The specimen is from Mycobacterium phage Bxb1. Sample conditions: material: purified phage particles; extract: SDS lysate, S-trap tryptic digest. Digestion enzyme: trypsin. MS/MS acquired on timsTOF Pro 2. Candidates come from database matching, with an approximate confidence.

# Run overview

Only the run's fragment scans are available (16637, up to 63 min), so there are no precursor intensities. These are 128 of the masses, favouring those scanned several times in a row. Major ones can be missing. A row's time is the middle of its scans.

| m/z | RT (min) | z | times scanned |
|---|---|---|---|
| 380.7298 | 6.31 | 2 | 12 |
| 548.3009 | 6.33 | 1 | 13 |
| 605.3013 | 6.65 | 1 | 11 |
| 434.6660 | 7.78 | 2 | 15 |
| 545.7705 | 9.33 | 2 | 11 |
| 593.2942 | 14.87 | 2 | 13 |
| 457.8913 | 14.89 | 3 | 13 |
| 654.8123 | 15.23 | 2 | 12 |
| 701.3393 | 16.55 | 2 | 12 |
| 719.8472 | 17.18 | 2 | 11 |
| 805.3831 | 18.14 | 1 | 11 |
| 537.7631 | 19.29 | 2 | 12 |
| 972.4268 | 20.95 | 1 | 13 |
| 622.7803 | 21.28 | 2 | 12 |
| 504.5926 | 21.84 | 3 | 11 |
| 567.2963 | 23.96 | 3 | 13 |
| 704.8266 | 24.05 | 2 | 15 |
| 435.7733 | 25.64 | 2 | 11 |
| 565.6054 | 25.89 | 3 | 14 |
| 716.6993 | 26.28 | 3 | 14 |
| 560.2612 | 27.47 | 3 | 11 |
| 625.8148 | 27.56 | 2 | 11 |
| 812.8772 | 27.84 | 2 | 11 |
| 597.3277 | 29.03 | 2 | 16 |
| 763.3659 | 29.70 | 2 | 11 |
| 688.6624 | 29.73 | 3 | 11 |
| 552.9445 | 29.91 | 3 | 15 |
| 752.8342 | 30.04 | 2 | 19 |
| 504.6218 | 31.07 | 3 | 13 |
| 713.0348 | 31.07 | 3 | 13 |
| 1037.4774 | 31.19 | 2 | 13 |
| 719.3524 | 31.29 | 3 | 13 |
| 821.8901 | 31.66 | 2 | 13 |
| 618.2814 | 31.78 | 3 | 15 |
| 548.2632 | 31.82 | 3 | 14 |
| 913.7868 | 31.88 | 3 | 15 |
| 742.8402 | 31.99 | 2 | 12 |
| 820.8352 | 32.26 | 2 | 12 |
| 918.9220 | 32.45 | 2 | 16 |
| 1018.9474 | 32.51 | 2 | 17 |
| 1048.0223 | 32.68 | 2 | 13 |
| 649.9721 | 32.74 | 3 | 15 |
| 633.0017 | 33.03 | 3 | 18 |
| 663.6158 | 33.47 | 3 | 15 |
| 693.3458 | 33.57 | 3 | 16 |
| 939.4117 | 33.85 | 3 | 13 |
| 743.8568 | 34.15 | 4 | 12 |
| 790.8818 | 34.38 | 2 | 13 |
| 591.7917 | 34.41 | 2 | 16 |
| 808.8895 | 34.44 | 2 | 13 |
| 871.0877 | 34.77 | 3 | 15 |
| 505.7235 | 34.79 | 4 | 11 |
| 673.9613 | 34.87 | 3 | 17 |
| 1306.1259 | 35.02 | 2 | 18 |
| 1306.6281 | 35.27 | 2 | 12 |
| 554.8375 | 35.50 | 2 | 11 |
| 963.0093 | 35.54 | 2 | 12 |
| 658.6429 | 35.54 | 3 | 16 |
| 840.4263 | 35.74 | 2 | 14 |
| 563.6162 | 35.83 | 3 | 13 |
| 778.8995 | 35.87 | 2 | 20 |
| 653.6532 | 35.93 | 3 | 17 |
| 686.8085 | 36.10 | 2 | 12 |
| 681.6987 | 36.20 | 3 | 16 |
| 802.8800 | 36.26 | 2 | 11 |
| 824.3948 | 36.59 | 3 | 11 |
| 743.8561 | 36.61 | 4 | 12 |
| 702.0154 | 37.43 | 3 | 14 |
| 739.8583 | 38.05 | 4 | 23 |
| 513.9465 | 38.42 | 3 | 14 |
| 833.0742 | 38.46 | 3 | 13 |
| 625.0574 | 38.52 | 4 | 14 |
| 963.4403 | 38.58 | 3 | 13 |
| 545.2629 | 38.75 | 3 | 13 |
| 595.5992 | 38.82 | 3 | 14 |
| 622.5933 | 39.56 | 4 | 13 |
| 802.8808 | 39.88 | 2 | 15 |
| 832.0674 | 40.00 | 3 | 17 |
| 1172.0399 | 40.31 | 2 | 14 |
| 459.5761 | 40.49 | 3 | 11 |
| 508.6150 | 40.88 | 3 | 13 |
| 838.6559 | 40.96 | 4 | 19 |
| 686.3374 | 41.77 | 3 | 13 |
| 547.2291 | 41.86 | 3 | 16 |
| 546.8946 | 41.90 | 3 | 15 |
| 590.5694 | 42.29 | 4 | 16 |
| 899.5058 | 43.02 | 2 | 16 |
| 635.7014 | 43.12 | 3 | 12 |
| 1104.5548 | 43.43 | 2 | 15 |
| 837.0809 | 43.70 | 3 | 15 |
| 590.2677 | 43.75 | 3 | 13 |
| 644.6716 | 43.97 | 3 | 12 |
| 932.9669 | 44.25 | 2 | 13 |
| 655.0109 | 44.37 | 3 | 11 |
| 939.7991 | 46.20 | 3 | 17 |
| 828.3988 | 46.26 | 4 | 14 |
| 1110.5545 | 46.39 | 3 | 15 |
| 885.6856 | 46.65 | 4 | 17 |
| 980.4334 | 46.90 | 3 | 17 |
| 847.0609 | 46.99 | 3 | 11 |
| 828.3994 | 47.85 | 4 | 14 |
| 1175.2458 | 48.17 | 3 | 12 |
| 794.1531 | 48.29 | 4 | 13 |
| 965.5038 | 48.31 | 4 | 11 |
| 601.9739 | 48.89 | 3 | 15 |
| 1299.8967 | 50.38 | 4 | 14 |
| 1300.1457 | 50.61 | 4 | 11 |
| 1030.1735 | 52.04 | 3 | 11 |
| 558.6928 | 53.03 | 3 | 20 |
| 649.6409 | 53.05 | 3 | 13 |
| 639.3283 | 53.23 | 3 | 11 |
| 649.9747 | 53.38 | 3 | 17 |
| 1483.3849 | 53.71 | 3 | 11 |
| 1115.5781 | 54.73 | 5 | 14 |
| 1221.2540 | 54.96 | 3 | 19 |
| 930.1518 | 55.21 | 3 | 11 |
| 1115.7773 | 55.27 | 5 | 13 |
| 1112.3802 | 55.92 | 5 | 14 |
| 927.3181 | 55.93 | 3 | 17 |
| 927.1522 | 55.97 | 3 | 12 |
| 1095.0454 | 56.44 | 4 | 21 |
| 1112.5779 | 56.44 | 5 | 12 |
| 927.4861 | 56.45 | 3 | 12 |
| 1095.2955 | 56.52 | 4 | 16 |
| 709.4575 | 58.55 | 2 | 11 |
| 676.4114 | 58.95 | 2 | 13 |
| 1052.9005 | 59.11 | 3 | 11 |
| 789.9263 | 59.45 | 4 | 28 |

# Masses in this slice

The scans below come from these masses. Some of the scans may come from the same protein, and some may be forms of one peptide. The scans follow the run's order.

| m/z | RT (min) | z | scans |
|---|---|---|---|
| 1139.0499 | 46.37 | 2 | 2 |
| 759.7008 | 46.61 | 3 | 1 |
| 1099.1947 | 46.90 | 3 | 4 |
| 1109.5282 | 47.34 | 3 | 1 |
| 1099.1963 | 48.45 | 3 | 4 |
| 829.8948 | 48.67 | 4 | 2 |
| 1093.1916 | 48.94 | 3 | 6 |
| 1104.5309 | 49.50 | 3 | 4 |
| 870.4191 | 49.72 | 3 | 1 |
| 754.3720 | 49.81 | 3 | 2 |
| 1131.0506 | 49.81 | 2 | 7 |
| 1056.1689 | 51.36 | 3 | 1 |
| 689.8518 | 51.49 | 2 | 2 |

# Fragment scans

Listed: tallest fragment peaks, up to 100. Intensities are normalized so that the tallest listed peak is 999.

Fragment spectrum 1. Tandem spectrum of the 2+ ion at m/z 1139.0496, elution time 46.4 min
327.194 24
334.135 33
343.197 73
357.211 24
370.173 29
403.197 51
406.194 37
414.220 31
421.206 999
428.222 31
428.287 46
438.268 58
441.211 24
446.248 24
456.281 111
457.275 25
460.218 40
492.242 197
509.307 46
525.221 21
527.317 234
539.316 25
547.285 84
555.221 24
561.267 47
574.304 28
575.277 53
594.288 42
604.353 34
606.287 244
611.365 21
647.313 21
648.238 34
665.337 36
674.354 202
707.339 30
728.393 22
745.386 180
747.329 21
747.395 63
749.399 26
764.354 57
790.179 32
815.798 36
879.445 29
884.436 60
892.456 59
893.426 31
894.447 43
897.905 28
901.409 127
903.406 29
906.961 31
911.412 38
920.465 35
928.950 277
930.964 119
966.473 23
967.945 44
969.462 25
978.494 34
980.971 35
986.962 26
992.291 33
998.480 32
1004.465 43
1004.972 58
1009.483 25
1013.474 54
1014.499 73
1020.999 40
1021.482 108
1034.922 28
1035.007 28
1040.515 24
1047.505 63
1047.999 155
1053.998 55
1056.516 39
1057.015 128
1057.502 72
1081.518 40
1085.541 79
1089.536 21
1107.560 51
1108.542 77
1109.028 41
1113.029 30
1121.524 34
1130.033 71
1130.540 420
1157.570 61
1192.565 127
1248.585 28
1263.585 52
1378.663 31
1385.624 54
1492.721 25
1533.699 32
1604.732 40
Interpreted peaks:
421.21,y4
492.24,y5
606.29,y6
707.34,y7
764.35,y8
901.41,y9
1014.50,y10
1085.54,y11
1385.62,y14
911.41,y18++
967.95,y19++
1054.00,y21++
1089.54,y22++
343.20,b4
456.28,b5
527.32,b6
674.35,b7
745.39,b8
892.46,b9
1121.52,b11
1192.57,b12
1263.59,b13
893.43,b18++
928.95,b19++
1021.00,b21++
1056.52,b22++
403.20,y4-H2O
747.33,y8-NH3
438.27,b5-H2O
509.31,b6-H2O
884.44,b18-H2O++
1047.51,b22-H2O++
1048.00,b22-NH3++
428.29,a5
1130.03,precursor-H2O++
1130.54,precursor-NH3++
357.21,ATAI internal
370.17,NAPS internal
Proposed sequence: VATAIAM(ox)AFDNAALHGTNAPSAF
ID confidence: 99%

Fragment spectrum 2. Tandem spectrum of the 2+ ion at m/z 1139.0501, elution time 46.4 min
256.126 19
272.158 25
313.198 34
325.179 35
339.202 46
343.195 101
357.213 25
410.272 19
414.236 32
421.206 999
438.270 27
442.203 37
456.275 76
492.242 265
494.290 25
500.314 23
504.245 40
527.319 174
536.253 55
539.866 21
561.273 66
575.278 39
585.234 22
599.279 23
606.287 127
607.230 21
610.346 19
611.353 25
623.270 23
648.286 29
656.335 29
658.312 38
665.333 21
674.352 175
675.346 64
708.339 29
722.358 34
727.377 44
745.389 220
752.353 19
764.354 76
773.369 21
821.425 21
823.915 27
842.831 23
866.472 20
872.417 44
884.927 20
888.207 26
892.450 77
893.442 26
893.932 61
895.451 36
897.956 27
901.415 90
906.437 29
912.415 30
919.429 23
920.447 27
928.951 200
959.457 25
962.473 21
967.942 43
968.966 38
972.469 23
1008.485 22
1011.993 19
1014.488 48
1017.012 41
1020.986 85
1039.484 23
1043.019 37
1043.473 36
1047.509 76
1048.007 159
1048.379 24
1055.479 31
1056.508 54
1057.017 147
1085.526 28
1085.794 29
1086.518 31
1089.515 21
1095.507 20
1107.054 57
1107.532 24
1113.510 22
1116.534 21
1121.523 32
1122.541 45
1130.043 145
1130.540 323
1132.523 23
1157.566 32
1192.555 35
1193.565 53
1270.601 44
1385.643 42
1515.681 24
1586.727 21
Same precursor as scan 1 and at about the same time. Shared peaks include that scan's y6, y8, y9, y10, y11, y14, y19++ and y22++.
Interpreted peaks:
421.21,y4
492.24,y5
606.29,y6
764.35,y8
901.42,y9
1014.49,y10
1085.53,y11
1270.60,y13
1385.64,y14
967.94,y19++
1089.52,y22++
272.16,b3
343.20,b4
456.28,b5
527.32,b6
674.35,b7
745.39,b8
892.45,b9
1121.52,b11
1192.56,b12
893.44,b18++
928.95,b19++
1020.99,b21++
1056.51,b22++
1515.68,y15-NH3
1586.73,y16-NH3
959.46,y19-NH3++
325.18,b4-H2O
438.27,b5-H2O
656.34,b7-H2O
727.38,b8-H2O
884.93,b18-NH3++
920.45,b19-NH3++
968.97,b20-NH3++
1011.99,b21-H2O++
1047.51,b22-H2O++
1048.01,b22-NH3++
1107.05,precursor-CH4SO++
1130.04,precursor-H2O++
1130.54,precursor-NH3++
256.13,APS internal
357.21,ATAI internal
Proposed sequence: VATAIAM(ox)AFDNAALHGTNAPSAF
ID confidence: 99%

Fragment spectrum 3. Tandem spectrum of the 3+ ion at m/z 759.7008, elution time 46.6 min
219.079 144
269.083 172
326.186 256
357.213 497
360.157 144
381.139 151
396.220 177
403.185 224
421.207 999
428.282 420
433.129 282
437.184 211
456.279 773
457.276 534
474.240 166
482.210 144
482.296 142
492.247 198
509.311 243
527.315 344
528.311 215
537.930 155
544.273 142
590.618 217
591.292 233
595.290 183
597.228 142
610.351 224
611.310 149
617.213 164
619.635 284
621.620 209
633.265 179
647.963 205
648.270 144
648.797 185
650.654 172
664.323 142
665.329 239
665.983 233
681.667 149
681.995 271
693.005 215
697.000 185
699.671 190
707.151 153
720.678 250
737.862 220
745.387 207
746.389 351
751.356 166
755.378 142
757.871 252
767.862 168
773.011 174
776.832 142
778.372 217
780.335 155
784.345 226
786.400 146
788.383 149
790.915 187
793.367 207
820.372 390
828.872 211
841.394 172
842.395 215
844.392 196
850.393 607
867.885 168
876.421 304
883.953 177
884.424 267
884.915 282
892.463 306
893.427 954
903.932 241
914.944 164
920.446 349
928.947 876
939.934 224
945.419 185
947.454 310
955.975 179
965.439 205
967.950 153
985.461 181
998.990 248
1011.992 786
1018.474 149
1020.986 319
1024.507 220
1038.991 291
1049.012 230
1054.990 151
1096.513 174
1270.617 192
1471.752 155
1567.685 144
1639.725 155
The same neutral mass as scan 1, in a different charge state and at about the same time. The peaks in common include scan 1's b8, b9, b18++, b19++, b21++, y4, y5 and y19++.
Interpreted peaks:
421.21,y4
492.25,y5
1270.62,y13
967.95,y19++
456.28,b5
527.32,b6
745.39,b8
892.46,b9
893.43,b18++
928.95,b19++
1020.99,b21++
793.37,y16-H2O++
509.31,b6-H2O
610.35,b7-CH4SO
884.42,b18-H2O++
884.92,b18-NH3++
1011.99,b21-H2O++
428.28,a5
357.21,ATAI internal
437.18,AM(ox)AF internal
Proposed sequence: VATAIAM(ox)AFDNAALHGTNAPSAF
ID confidence: 85%

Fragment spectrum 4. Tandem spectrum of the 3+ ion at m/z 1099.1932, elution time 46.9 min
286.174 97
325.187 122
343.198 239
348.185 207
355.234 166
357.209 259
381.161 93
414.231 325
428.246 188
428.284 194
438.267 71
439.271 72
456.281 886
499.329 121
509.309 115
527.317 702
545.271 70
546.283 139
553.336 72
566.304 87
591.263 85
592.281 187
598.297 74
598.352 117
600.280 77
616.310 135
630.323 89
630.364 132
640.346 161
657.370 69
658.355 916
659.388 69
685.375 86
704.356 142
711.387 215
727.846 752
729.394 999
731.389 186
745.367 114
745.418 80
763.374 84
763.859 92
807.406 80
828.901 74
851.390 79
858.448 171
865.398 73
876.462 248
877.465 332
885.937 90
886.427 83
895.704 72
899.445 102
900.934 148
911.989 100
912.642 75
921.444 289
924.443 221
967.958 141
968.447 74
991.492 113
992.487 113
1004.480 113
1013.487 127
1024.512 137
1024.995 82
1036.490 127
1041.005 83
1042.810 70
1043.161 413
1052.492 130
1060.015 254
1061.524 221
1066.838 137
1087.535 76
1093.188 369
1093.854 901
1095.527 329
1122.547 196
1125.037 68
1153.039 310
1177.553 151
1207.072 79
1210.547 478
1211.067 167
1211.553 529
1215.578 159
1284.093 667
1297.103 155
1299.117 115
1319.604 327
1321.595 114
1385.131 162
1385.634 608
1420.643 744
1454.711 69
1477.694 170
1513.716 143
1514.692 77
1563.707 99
Against scan 2, this peptide measures about 1018.47 Da heavier. The peaks in common include that scan's b4, b5 and b6.
Interpreted peaks:
348.19,y3
591.26,y5
704.36,y6
924.44,y8
1052.49,y9
600.28,y10++
1454.71,y13
727.85,y13++
763.37,y14++
967.96,y18++
1024.51,y19++
1060.02,y20++
1095.53,y21++
1153.04,y22++
1210.55,y23++
1284.09,y24++
1319.60,y25++
1385.13,y26++
1420.64,y27++
343.20,b4
456.28,b5
527.32,b6
658.36,b7
729.39,b8
876.46,b9
991.49,b10
1177.55,b12
828.90,b17++
885.94,b18++
921.44,b19++
1013.49,b21++
1122.55,b23++
325.19,b4-H2O
438.27,b5-H2O
509.31,b6-H2O
640.35,b7-H2O
711.39,b8-H2O
858.45,b9-H2O
1004.48,b21-H2O++
428.28,a5
630.36,a7
1093.19,precursor-H2O+++
286.17,TAI internal
992.49,b10 iso1
Proposed sequence: VATAIAMAFDN(deam)AALHGTNAPSAFQGYLDQSNK
ID confidence: 98%

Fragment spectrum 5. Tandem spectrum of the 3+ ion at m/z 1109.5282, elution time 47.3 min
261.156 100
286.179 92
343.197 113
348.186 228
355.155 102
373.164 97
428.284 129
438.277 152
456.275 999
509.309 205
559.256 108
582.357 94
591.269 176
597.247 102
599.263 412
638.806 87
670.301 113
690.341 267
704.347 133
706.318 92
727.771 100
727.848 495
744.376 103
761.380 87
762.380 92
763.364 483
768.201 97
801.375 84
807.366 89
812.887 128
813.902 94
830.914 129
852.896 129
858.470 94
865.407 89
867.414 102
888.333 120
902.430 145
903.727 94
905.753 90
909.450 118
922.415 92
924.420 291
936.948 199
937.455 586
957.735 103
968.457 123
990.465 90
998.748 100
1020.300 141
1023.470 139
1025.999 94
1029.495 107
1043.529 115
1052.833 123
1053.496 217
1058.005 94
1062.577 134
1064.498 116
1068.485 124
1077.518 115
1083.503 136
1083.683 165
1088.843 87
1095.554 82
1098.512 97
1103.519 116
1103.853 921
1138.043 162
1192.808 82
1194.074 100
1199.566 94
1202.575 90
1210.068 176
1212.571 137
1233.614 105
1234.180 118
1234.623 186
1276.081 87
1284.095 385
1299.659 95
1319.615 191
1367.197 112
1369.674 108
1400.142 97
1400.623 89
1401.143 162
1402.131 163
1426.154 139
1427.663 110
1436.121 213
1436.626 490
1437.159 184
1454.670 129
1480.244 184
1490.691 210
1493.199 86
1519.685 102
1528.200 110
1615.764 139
Compared with scan 4, this peptide measures about 31.01 Da heavier. The peaks in common include scan 4's b4, b5, y3, y5, y6, y13++ and y14++. Shifted by that mass, divided by the ion's charge: scan 4's b19++ to 936.95, b23++ to 1138.04, y26++ to 1400.62, y27++ to 1436.12.
Interpreted peaks:
261.16,y2
348.19,y3
591.27,y5
704.35,y6
867.41,y7
924.42,y8
1199.57,y10
1454.67,y13
727.85,y13++
763.36,y14++
1095.55,y21++
1210.07,y23++
1400.62,y26++
1436.12,y27++
1528.20,y29++
343.20,b4
456.28,b5
690.34,b7
761.38,b8
1023.47,b10
936.95,b19++
1064.50,b22++
1138.04,b23++
1426.15,b28++
670.30,y12-H2O++
1427.66,y27-NH3++
1519.69,y29-NH3++
438.28,b5-H2O
509.31,b6-H2O
428.28,a5
1103.52,precursor-H2O+++
1103.85,precursor-NH3+++
1436.63,y27++ iso1
Proposed sequence: VATAIAM(diox)AFDNAALHGTNAPSAFQGYLDQSNK
ID confidence: 90%

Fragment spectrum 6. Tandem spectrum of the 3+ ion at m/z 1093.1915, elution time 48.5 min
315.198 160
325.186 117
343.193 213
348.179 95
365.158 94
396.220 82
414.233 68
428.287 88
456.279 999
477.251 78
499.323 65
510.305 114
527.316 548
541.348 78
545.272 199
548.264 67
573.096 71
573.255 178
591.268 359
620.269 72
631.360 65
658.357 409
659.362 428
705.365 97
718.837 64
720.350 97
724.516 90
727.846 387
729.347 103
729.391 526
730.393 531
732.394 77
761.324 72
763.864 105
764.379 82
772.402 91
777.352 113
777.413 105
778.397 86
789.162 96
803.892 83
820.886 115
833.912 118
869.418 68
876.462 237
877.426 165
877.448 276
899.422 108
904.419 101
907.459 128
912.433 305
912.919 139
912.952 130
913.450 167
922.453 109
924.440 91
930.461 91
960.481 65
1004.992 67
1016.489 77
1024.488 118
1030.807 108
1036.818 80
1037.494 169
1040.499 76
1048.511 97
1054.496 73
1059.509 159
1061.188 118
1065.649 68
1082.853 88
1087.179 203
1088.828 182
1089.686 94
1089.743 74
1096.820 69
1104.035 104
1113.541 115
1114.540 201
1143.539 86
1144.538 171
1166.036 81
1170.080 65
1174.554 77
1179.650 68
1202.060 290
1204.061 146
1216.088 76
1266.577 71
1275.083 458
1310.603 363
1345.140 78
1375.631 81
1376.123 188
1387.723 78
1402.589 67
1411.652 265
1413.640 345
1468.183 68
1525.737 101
Interpreted peaks:
591.27,y5
924.44,y8
727.85,y13++
1525.74,y14
899.42,y17++
1024.49,y19++
1275.08,y24++
1310.60,y25++
1376.12,y26++
1411.65,y27++
1468.18,y28++
343.19,b4
456.28,b5
527.32,b6
658.36,b7
729.39,b8
876.46,b9
912.43,b19++
1113.54,b23++
573.26,y5-H2O
718.84,y13-H2O++
1266.58,y24-NH3++
325.19,b4-H2O
428.29,a5
499.32,a6
1087.18,precursor-H2O+++
Proposed sequence: VATAIAMAFDN(-nh3)AALHGTNAPSAFQGYLDQSNK
ID confidence: 30%

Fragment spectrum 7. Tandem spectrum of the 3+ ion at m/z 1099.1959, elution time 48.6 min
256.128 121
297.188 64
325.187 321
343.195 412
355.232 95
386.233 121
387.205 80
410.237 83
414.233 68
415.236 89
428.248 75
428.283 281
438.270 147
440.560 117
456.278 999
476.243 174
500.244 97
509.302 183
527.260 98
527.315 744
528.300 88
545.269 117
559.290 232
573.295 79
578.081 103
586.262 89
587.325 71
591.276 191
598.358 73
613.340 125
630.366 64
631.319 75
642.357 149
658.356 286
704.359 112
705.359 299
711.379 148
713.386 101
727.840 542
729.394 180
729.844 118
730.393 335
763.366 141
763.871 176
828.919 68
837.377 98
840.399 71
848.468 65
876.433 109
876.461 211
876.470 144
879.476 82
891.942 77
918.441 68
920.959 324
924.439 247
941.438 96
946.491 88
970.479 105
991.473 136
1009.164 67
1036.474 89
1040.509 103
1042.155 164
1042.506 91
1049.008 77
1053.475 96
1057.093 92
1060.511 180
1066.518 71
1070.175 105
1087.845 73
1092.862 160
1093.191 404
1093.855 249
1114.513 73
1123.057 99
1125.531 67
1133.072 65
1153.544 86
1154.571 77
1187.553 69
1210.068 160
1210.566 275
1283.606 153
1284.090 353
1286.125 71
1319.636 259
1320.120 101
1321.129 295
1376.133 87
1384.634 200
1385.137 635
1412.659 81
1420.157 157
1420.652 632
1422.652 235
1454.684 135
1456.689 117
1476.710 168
Interpreted peaks:
476.24,y4
591.28,y5
704.36,y6
924.44,y8
1454.68,y13
727.84,y13++
763.37,y14++
1210.07,y23++
1283.61,y24++
1384.63,y26++
1420.16,y27++
1476.71,y28++
1042.16,y30+++
343.20,b4
456.28,b5
527.32,b6
658.36,b7
729.39,b8
876.46,b9
991.47,b10
920.96,b19++
1376.13,y26-NH3++
325.19,b4-H2O
438.27,b5-H2O
509.30,b6-H2O
711.38,b8-H2O
876.43,b18-H2O++
428.28,a5
630.37,a7
848.47,a9
1092.86,precursor-H2O+++
1093.19,precursor-NH3+++
256.13,APS internal
387.21,AIAM internal
705.36,y6 iso1
730.39,b8 iso1
763.87,y14++ iso1
1210.57,y23++ iso1
1385.14,y26++ iso1
1420.65,y27++ iso1
Proposed sequence: VATAIAMAFDNAALHGTNAPSAFQGYLDQSNK as its M+1 isotope
ID confidence: 70%
Runners-up: VATAIAMAFDNAALHGTN(deam)APSAFQGYLDQSNK 15%

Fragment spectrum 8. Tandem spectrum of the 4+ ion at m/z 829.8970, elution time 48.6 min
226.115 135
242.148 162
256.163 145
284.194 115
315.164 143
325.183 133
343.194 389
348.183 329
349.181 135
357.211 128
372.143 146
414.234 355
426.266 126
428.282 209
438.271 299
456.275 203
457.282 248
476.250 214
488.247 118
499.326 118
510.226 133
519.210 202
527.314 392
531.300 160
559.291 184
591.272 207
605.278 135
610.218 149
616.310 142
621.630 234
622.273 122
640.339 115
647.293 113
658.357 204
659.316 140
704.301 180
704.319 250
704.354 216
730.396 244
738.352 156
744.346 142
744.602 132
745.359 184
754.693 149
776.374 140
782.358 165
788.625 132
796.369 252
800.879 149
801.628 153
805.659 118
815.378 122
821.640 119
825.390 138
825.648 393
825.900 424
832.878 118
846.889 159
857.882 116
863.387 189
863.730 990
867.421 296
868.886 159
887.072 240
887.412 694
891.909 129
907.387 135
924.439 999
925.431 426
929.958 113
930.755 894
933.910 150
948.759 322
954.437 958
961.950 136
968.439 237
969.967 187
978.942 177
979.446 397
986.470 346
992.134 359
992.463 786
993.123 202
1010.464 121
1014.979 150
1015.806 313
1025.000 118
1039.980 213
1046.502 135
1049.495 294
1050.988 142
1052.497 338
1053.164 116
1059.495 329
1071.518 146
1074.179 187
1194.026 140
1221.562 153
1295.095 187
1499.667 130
Interpreted peaks:
348.18,y3
476.25,y4
591.27,y5
704.35,y6
867.42,y7
924.44,y8
1052.50,y9
863.39,y24+++
887.07,y25+++
930.76,y26+++
954.44,y27+++
992.13,y28+++
1015.81,y29+++
1049.50,y30+++
343.19,b4
456.28,b5
527.31,b6
658.36,b7
1059.50,b22++
325.18,b4-H2O
438.27,b5-H2O
640.34,b7-H2O
887.41,b18-H2O++
1014.98,b21-H2O++
1050.99,b22-NH3++
428.28,a5
825.39,precursor-H2O++++
825.65,precursor-NH3++++
256.16,AIA internal
357.21,ATAI internal
825.90,precursor-NH3++++ iso1
992.46,y28+++ iso1
Proposed sequence: VATAIAMAFDNAALHGTNAPSAFQGYLDQSNK with a sodium ion in place of a proton (+21.982 Da); the site is not settled
ID confidence: 40%

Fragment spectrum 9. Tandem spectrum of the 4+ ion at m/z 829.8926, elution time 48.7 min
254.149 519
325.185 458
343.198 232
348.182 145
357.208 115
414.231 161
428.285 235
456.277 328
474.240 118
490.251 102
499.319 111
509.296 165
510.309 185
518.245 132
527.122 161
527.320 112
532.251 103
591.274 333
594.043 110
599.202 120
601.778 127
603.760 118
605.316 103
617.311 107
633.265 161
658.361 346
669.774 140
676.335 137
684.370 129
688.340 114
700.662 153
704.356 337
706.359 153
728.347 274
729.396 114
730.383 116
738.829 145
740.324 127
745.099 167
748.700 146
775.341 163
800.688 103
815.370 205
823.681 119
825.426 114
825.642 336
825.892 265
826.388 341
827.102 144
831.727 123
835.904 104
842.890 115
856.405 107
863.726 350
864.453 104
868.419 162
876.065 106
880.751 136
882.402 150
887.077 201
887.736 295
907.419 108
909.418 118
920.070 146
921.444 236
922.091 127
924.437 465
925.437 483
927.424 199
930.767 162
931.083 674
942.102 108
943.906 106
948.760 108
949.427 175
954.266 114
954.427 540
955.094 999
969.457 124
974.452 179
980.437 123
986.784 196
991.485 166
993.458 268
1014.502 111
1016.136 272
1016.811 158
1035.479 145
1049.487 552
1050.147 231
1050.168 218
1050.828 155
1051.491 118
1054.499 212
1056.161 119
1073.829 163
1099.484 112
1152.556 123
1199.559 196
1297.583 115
Interpreted peaks:
348.18,y3
591.27,y5
704.36,y6
924.44,y8
1199.56,y10
1152.56,y22++
887.08,y25+++
930.77,y26+++
954.43,y27+++
1049.49,y30+++
343.20,b4
456.28,b5
527.32,b6
658.36,b7
729.40,b8
907.42,y8-NH3
1035.48,y9-NH3
518.25,y9-NH3++
1051.49,y20-NH3++
254.15,b3-H2O
325.19,b4-H2O
428.29,a5
825.64,precursor-NH3++++
825.89,precursor-NH3++++ iso1
925.44,y8 iso1
Proposed sequence: VATAIAMAFDNAALHGTNAPSAFQGYLDQSNK with a sodium ion in place of a proton (+21.982 Da) (unlocalised)
ID confidence: 40%

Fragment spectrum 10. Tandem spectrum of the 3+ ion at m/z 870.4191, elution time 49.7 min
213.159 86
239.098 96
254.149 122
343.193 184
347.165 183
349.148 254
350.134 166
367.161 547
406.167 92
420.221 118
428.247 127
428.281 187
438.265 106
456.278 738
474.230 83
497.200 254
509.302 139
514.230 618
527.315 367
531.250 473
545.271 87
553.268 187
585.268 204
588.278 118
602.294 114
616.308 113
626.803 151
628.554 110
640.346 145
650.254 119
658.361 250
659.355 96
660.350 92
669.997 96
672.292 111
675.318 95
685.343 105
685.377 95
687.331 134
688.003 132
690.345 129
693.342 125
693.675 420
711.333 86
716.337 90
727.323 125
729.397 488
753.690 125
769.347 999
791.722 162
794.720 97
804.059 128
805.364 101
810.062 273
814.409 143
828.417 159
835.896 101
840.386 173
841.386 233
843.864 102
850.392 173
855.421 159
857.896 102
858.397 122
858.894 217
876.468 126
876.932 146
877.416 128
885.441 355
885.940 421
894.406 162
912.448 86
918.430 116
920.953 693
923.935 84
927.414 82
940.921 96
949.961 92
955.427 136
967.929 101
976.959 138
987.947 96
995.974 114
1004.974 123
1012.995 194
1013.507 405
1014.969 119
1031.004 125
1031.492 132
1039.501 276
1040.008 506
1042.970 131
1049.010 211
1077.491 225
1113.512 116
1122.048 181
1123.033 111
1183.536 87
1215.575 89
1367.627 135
Relative to scan 2, this peptide measures about 332.15 Da heavier. The peaks in common include scan 2's b4, b5 and b6.
Interpreted peaks:
239.10,y2
367.16,y3
514.23,y4
585.27,y5
672.29,y6
769.35,y7
840.39,y8
940.92,y18++
1077.49,y21++
343.19,b4
456.28,b5
527.32,b6
658.36,b7
729.40,b8
876.47,b9
828.42,b17++
885.44,b18++
920.95,b19++
1013.00,b21++
1122.05,b23++
349.15,y3-H2O
350.13,y3-NH3
497.20,y4-NH3
858.40,y17-H2O++
858.89,y17-NH3++
967.93,y19-NH3++
254.15,b3-H2O
438.27,b5-H2O
509.30,b6-H2O
640.35,b7-H2O
876.93,b18-NH3++
912.45,b19-NH3++
1039.50,b22-H2O++
1040.01,b22-NH3++
588.28,PSAFQG internal
885.94,b18++ iso1
Proposed sequence: VATAIAMAFDNAALHGTNAPSAFQGY
ID confidence: 99%

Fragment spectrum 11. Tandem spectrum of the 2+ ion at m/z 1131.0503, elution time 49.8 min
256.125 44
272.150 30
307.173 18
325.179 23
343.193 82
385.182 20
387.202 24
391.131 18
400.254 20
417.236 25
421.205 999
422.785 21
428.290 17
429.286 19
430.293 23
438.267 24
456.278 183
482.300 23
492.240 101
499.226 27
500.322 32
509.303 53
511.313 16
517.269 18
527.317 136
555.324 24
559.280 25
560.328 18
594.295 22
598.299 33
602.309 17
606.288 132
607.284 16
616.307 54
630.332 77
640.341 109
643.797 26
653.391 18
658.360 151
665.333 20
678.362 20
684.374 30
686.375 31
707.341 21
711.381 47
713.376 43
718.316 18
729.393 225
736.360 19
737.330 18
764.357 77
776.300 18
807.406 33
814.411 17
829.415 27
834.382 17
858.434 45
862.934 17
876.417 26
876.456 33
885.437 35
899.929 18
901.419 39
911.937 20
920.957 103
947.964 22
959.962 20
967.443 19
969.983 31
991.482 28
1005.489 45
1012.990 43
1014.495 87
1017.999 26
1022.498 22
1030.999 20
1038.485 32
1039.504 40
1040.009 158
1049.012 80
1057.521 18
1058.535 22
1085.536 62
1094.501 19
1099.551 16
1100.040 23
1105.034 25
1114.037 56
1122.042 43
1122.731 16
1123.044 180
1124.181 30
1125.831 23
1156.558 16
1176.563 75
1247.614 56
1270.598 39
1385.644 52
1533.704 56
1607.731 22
Against scan 3, the neutral mass is about 15.99 Da lighter. Recurring here: scan 3's b5, b6, y4, y5 and y13. Shifted by that mass, divided by the ion's charge: scan 3's b8 to 729.39, b9 to 876.46, b18++ to 885.44, b19++ to 920.96, b21++ to 1012.99.
Interpreted peaks:
421.21,y4
492.24,y5
606.29,y6
707.34,y7
764.36,y8
901.42,y9
1014.50,y10
1085.54,y11
1156.56,y12
1270.60,y13
1385.64,y14
959.96,y19++
343.19,b4
456.28,b5
527.32,b6
658.36,b7
729.39,b8
876.46,b9
991.48,b10
1176.56,b12
1247.61,b13
885.44,b18++
920.96,b19++
1012.99,b21++
438.27,b5-H2O
509.30,b6-H2O
640.34,b7-H2O
711.38,b8-H2O
876.42,b18-H2O++
911.94,b19-H2O++
1039.50,b22-H2O++
1040.01,b22-NH3++
1122.04,precursor-H2O++
387.20,AIAM internal
Proposed sequence: VATAIAMAFDNAALHGTNAPSAF
ID confidence: 99%

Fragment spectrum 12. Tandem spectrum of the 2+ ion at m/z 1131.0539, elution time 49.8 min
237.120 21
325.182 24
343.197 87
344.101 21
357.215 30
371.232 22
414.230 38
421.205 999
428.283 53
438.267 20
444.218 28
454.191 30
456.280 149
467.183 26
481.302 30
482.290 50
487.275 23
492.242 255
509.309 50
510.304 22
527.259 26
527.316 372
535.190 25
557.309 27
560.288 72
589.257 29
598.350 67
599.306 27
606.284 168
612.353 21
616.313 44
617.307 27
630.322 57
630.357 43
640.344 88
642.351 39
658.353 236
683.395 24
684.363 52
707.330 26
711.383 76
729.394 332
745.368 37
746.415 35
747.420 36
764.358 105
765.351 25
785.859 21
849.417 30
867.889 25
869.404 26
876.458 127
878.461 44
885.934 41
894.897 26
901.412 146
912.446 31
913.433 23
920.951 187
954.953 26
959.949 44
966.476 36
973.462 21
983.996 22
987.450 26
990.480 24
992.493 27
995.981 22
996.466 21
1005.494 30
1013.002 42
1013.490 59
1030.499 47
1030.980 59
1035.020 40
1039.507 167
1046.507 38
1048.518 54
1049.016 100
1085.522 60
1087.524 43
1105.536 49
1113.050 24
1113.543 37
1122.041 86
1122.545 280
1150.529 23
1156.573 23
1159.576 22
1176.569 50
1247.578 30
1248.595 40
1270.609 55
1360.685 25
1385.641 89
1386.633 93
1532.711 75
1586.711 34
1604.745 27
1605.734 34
The same precursor as scan 11 and at about the same time. Shared peaks include scan 11's y7, y8, y9, y11, y12, y13, y14 and y19++.
Interpreted peaks:
237.12,y2
421.21,y4
492.24,y5
606.28,y6
707.33,y7
764.36,y8
901.41,y9
1085.52,y11
1156.57,y12
1270.61,y13
1385.64,y14
1532.71,y15
867.89,y17++
959.95,y19++
343.20,b4
456.28,b5
527.32,b6
658.35,b7
729.39,b8
876.46,b9
1105.54,b11
1176.57,b12
1360.69,b14
920.95,b19++
1013.00,b21++
1048.52,b22++
589.26,y6-NH3
1586.71,y16-NH3
894.90,y18-NH3++
325.18,b4-H2O
438.27,b5-H2O
509.31,b6-H2O
640.34,b7-H2O
711.38,b8-H2O
1087.52,b11-H2O
912.45,b19-NH3++
1039.51,b22-H2O++
428.28,a5
630.36,a7
1122.04,precursor-H2O++
1122.55,precursor-NH3++
1049.02,b22++ iso1
1386.63,y14 iso1
Proposed sequence: VATAIAMAFDNAALHGTNAPSAF
ID confidence: 99%

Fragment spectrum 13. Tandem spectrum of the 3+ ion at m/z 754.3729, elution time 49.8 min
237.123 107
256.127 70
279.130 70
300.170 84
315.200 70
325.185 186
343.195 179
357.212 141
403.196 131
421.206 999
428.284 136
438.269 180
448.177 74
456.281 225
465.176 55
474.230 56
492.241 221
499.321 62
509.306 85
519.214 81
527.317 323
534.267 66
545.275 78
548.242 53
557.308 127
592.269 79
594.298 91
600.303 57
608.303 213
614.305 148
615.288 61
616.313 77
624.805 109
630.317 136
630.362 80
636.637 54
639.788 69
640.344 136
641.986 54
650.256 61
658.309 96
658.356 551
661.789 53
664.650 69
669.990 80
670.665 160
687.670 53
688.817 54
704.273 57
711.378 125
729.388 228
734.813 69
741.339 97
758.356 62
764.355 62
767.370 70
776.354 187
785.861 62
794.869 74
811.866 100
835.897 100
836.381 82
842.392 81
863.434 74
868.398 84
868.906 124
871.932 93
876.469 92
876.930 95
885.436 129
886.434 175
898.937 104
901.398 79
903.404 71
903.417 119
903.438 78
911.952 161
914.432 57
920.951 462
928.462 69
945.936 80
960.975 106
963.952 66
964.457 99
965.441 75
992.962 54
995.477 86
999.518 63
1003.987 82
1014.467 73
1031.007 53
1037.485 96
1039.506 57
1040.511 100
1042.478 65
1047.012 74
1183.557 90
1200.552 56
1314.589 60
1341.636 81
Same neutral mass as scan 12, in a different charge state and at about the same time. Shared peaks include scan 12's b7, b8, b9, b19++, y2, y4, y5 and y8.
Interpreted peaks:
237.12,y2
421.21,y4
492.24,y5
764.36,y8
903.42,y18++
995.48,y20++
343.20,b4
456.28,b5
527.32,b6
658.36,b7
729.39,b8
876.47,b9
885.44,b18++
920.95,b19++
403.20,y4-H2O
474.23,y5-H2O
534.27,y11-H2O++
758.36,y15-NH3++
1037.49,y21-NH3++
325.19,b4-H2O
438.27,b5-H2O
509.31,b6-H2O
640.34,b7-H2O
711.38,b8-H2O
876.93,b18-NH3++
911.95,b19-H2O++
960.98,b20-NH3++
1003.99,b21-H2O++
1039.51,b22-H2O++
315.20,a4
428.28,a5
499.32,a6
630.36,a7
256.13,APS internal
357.21,ATAI internal
465.18,MAFD internal
Proposed sequence: VATAIAMAFDNAALHGTNAPSAF
ID confidence: 99%

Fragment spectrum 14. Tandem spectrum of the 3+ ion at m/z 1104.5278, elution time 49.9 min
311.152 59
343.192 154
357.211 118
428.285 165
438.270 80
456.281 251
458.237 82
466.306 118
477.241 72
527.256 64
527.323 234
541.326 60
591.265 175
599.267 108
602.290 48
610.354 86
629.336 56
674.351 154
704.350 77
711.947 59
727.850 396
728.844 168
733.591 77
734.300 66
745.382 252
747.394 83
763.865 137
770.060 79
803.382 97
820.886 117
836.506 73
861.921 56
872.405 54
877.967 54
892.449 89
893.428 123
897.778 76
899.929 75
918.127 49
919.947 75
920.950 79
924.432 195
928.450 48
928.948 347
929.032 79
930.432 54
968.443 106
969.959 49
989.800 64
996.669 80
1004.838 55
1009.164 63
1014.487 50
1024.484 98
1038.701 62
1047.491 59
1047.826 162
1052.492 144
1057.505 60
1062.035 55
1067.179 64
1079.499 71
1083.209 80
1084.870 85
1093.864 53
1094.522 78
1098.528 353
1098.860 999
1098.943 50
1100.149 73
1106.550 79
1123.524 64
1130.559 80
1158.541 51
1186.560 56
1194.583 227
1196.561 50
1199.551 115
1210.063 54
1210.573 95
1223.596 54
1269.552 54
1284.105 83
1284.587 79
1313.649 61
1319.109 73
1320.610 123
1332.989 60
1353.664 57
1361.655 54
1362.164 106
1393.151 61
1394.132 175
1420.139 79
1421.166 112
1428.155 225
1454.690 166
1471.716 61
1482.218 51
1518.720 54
Interpreted peaks:
591.27,y5
704.35,y6
924.43,y8
1052.49,y9
1199.55,y10
1454.69,y13
727.85,y13++
1024.48,y19++
1210.06,y23++
1319.11,y25++
1428.16,y27++
343.19,b4
456.28,b5
527.32,b6
674.35,b7
745.38,b8
892.45,b9
893.43,b18++
928.95,b19++
1482.22,b29++
458.24,y4-H2O
861.92,y16-H2O++
438.27,b5-H2O
610.35,b7-CH4SO
919.95,b19-H2O++
1047.49,b22-H2O++
428.29,a5
1098.53,precursor-NH3+++
357.21,ATAI internal
1098.86,precursor-NH3+++ iso1
1210.57,y23++ iso1
Proposed sequence: VATAIAM(ox)AFDNAALHGTNAPSAFQGYLDQSNK as its M+1 isotope
ID confidence: 90%

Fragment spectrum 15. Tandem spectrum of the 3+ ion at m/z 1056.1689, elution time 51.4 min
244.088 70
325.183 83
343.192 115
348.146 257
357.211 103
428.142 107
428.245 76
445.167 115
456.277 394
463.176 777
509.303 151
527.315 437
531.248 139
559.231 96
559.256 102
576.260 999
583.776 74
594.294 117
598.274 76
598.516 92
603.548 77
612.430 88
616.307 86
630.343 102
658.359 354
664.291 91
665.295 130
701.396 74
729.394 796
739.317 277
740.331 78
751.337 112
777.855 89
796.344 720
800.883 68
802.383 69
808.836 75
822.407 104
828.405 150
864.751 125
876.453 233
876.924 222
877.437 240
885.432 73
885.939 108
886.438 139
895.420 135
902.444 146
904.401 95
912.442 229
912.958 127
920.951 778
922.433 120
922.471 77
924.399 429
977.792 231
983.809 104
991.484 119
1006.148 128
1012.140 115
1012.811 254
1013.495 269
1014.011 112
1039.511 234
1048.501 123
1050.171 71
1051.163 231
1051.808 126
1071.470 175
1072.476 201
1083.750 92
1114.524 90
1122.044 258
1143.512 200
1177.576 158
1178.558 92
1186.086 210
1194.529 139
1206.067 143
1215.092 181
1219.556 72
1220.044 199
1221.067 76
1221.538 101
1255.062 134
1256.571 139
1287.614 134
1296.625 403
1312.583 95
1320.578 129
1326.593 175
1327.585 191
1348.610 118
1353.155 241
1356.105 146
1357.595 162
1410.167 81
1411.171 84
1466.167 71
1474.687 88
Against scan 10, the neutral mass is about 557.25 Da heavier. Recurring here: that scan's b6, b7, b8, b9, b17++, b18++, b19++ and b23++. Moved by the same mass, divided by the ion's charge: scan 10's y2 to 796.34 (y7 here), y3 to 924.40 (y8 here), y4 to 1071.47 (y9 here), y7 to 1326.59 (y12 here), y18++ to 1219.56 (y23++ here).
Interpreted peaks:
348.15,y3
463.18,y4
576.26,y5
739.32,y6
796.34,y7
924.40,y8
1071.47,y9
1326.59,y12
1219.56,y23++
1255.06,y24++
1320.58,y25++
1356.11,y26++
343.19,b4
456.28,b5
527.32,b6
658.36,b7
729.39,b8
876.45,b9
991.48,b10
828.41,b17++
885.43,b18++
920.95,b19++
1048.50,b22++
1122.04,b23++
1186.09,b24++
1410.17,b28++
445.17,y4-H2O
559.23,y5-NH3
325.18,b4-H2O
509.30,b6-H2O
876.92,b18-NH3++
912.44,b19-NH3++
1039.51,b22-H2O++
1177.58,b24-NH3++
1206.07,b25-NH3++
1287.61,b26-NH3++
701.40,a8
1050.17,precursor-H2O+++
357.21,ATAI internal
885.94,b18++ iso1
886.44,b18++ iso2
1072.48,y9 iso1
Proposed sequence: VATAIAMAFDNAALHGTNAPSAFQGYLDQSN
ID confidence: 99%

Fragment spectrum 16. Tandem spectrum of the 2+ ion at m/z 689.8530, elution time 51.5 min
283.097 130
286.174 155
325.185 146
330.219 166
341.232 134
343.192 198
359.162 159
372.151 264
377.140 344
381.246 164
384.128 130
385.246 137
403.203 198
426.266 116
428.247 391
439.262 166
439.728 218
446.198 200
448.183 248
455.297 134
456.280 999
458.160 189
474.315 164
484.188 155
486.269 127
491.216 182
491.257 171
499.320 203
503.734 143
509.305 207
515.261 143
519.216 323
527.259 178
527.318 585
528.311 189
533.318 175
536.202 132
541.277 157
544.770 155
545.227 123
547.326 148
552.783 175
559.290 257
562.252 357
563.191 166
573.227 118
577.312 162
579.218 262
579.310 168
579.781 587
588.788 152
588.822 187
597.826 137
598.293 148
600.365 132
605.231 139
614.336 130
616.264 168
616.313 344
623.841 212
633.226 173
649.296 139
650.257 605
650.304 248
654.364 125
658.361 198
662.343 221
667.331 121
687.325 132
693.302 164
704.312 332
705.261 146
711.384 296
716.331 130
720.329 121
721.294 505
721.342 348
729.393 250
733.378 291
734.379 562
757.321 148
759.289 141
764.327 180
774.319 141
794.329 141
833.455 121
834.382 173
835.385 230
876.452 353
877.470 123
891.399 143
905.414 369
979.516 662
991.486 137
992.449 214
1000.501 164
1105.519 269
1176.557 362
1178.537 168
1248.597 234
Compared with scan 11, the neutral mass is about 882.39 Da lighter. The peaks in common include scan 11's b4, b5, b6, b7, b8, b9, b10 and b12.
Interpreted peaks:
650.30,y6
721.34,y7
343.19,b4
456.28,b5
527.32,b6
658.36,b7
729.39,b8
876.45,b9
991.49,b10
1105.52,b11
1176.56,b12
704.31,y7-NH3
834.38,y8-H2O
905.41,y9-H2O
325.19,b4-H2O
509.31,b6-H2O
711.38,b8-H2O
499.32,a6
286.17,TAI internal
377.14,FDN internal
Proposed sequence: VATAIAMAFDNAAL
ID confidence: 99%

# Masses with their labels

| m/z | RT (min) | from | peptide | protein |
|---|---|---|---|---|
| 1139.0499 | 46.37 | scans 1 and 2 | VATAIAM(ox)AFDNAALHGTNAPSAF | Major capsid protein (Q9B0A7) |
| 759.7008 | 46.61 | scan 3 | VATAIAM(ox)AFDNAALHGTNAPSAF | Major capsid protein (Q9B0A7) |
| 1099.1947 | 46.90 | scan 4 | VATAIAMAFDN(deam)AALHGTNAPSAFQGYLDQSNK | Major capsid protein (Q9B0A7) |
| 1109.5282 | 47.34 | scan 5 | VATAIAM(diox)AFDNAALHGTNAPSAFQGYLDQSNK | Major capsid protein (Q9B0A7) |
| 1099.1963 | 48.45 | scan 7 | VATAIAMAFDNAALHGTNAPSAFQGYLDQSNK as its M+1 isotope (uncertain) | Major capsid protein (Q9B0A7) |
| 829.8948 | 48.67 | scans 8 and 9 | VATAIAMAFDNAALHGTNAPSAFQGYLDQSNK, carrying a sodium ion in place of a proton (+21.982 Da) at an undetermined site (only a guess) | Major capsid protein (Q9B0A7), if the peptide is right |
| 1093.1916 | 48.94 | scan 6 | VATAIAMAFDN(-nh3)AALHGTNAPSAFQGYLDQSNK (only a guess) | Major capsid protein (Q9B0A7), if the peptide is right |
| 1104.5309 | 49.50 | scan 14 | VATAIAM(ox)AFDNAALHGTNAPSAFQGYLDQSNK as its M+1 isotope | Major capsid protein (Q9B0A7) |
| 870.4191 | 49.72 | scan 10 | VATAIAMAFDNAALHGTNAPSAFQGY | Major capsid protein (Q9B0A7) |
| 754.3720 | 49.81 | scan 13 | VATAIAMAFDNAALHGTNAPSAF | Major capsid protein (Q9B0A7) |
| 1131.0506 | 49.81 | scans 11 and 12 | VATAIAMAFDNAALHGTNAPSAF | Major capsid protein (Q9B0A7) |
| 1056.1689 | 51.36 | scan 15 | VATAIAMAFDNAALHGTNAPSAFQGYLDQSN | Major capsid protein (Q9B0A7) |
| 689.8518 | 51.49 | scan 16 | VATAIAMAFDNAAL | Major capsid protein (Q9B0A7) |

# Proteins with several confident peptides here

- Scans 1, 2, 3, 4, 5, 7, 10, 11, 12, 13, 14, 15 and 16: 5 peptides of Major capsid protein (14, Q9B0A7). These scans cover residues 117-148 of its 397 residues. Scans 6, 8 and 9 may belong here too.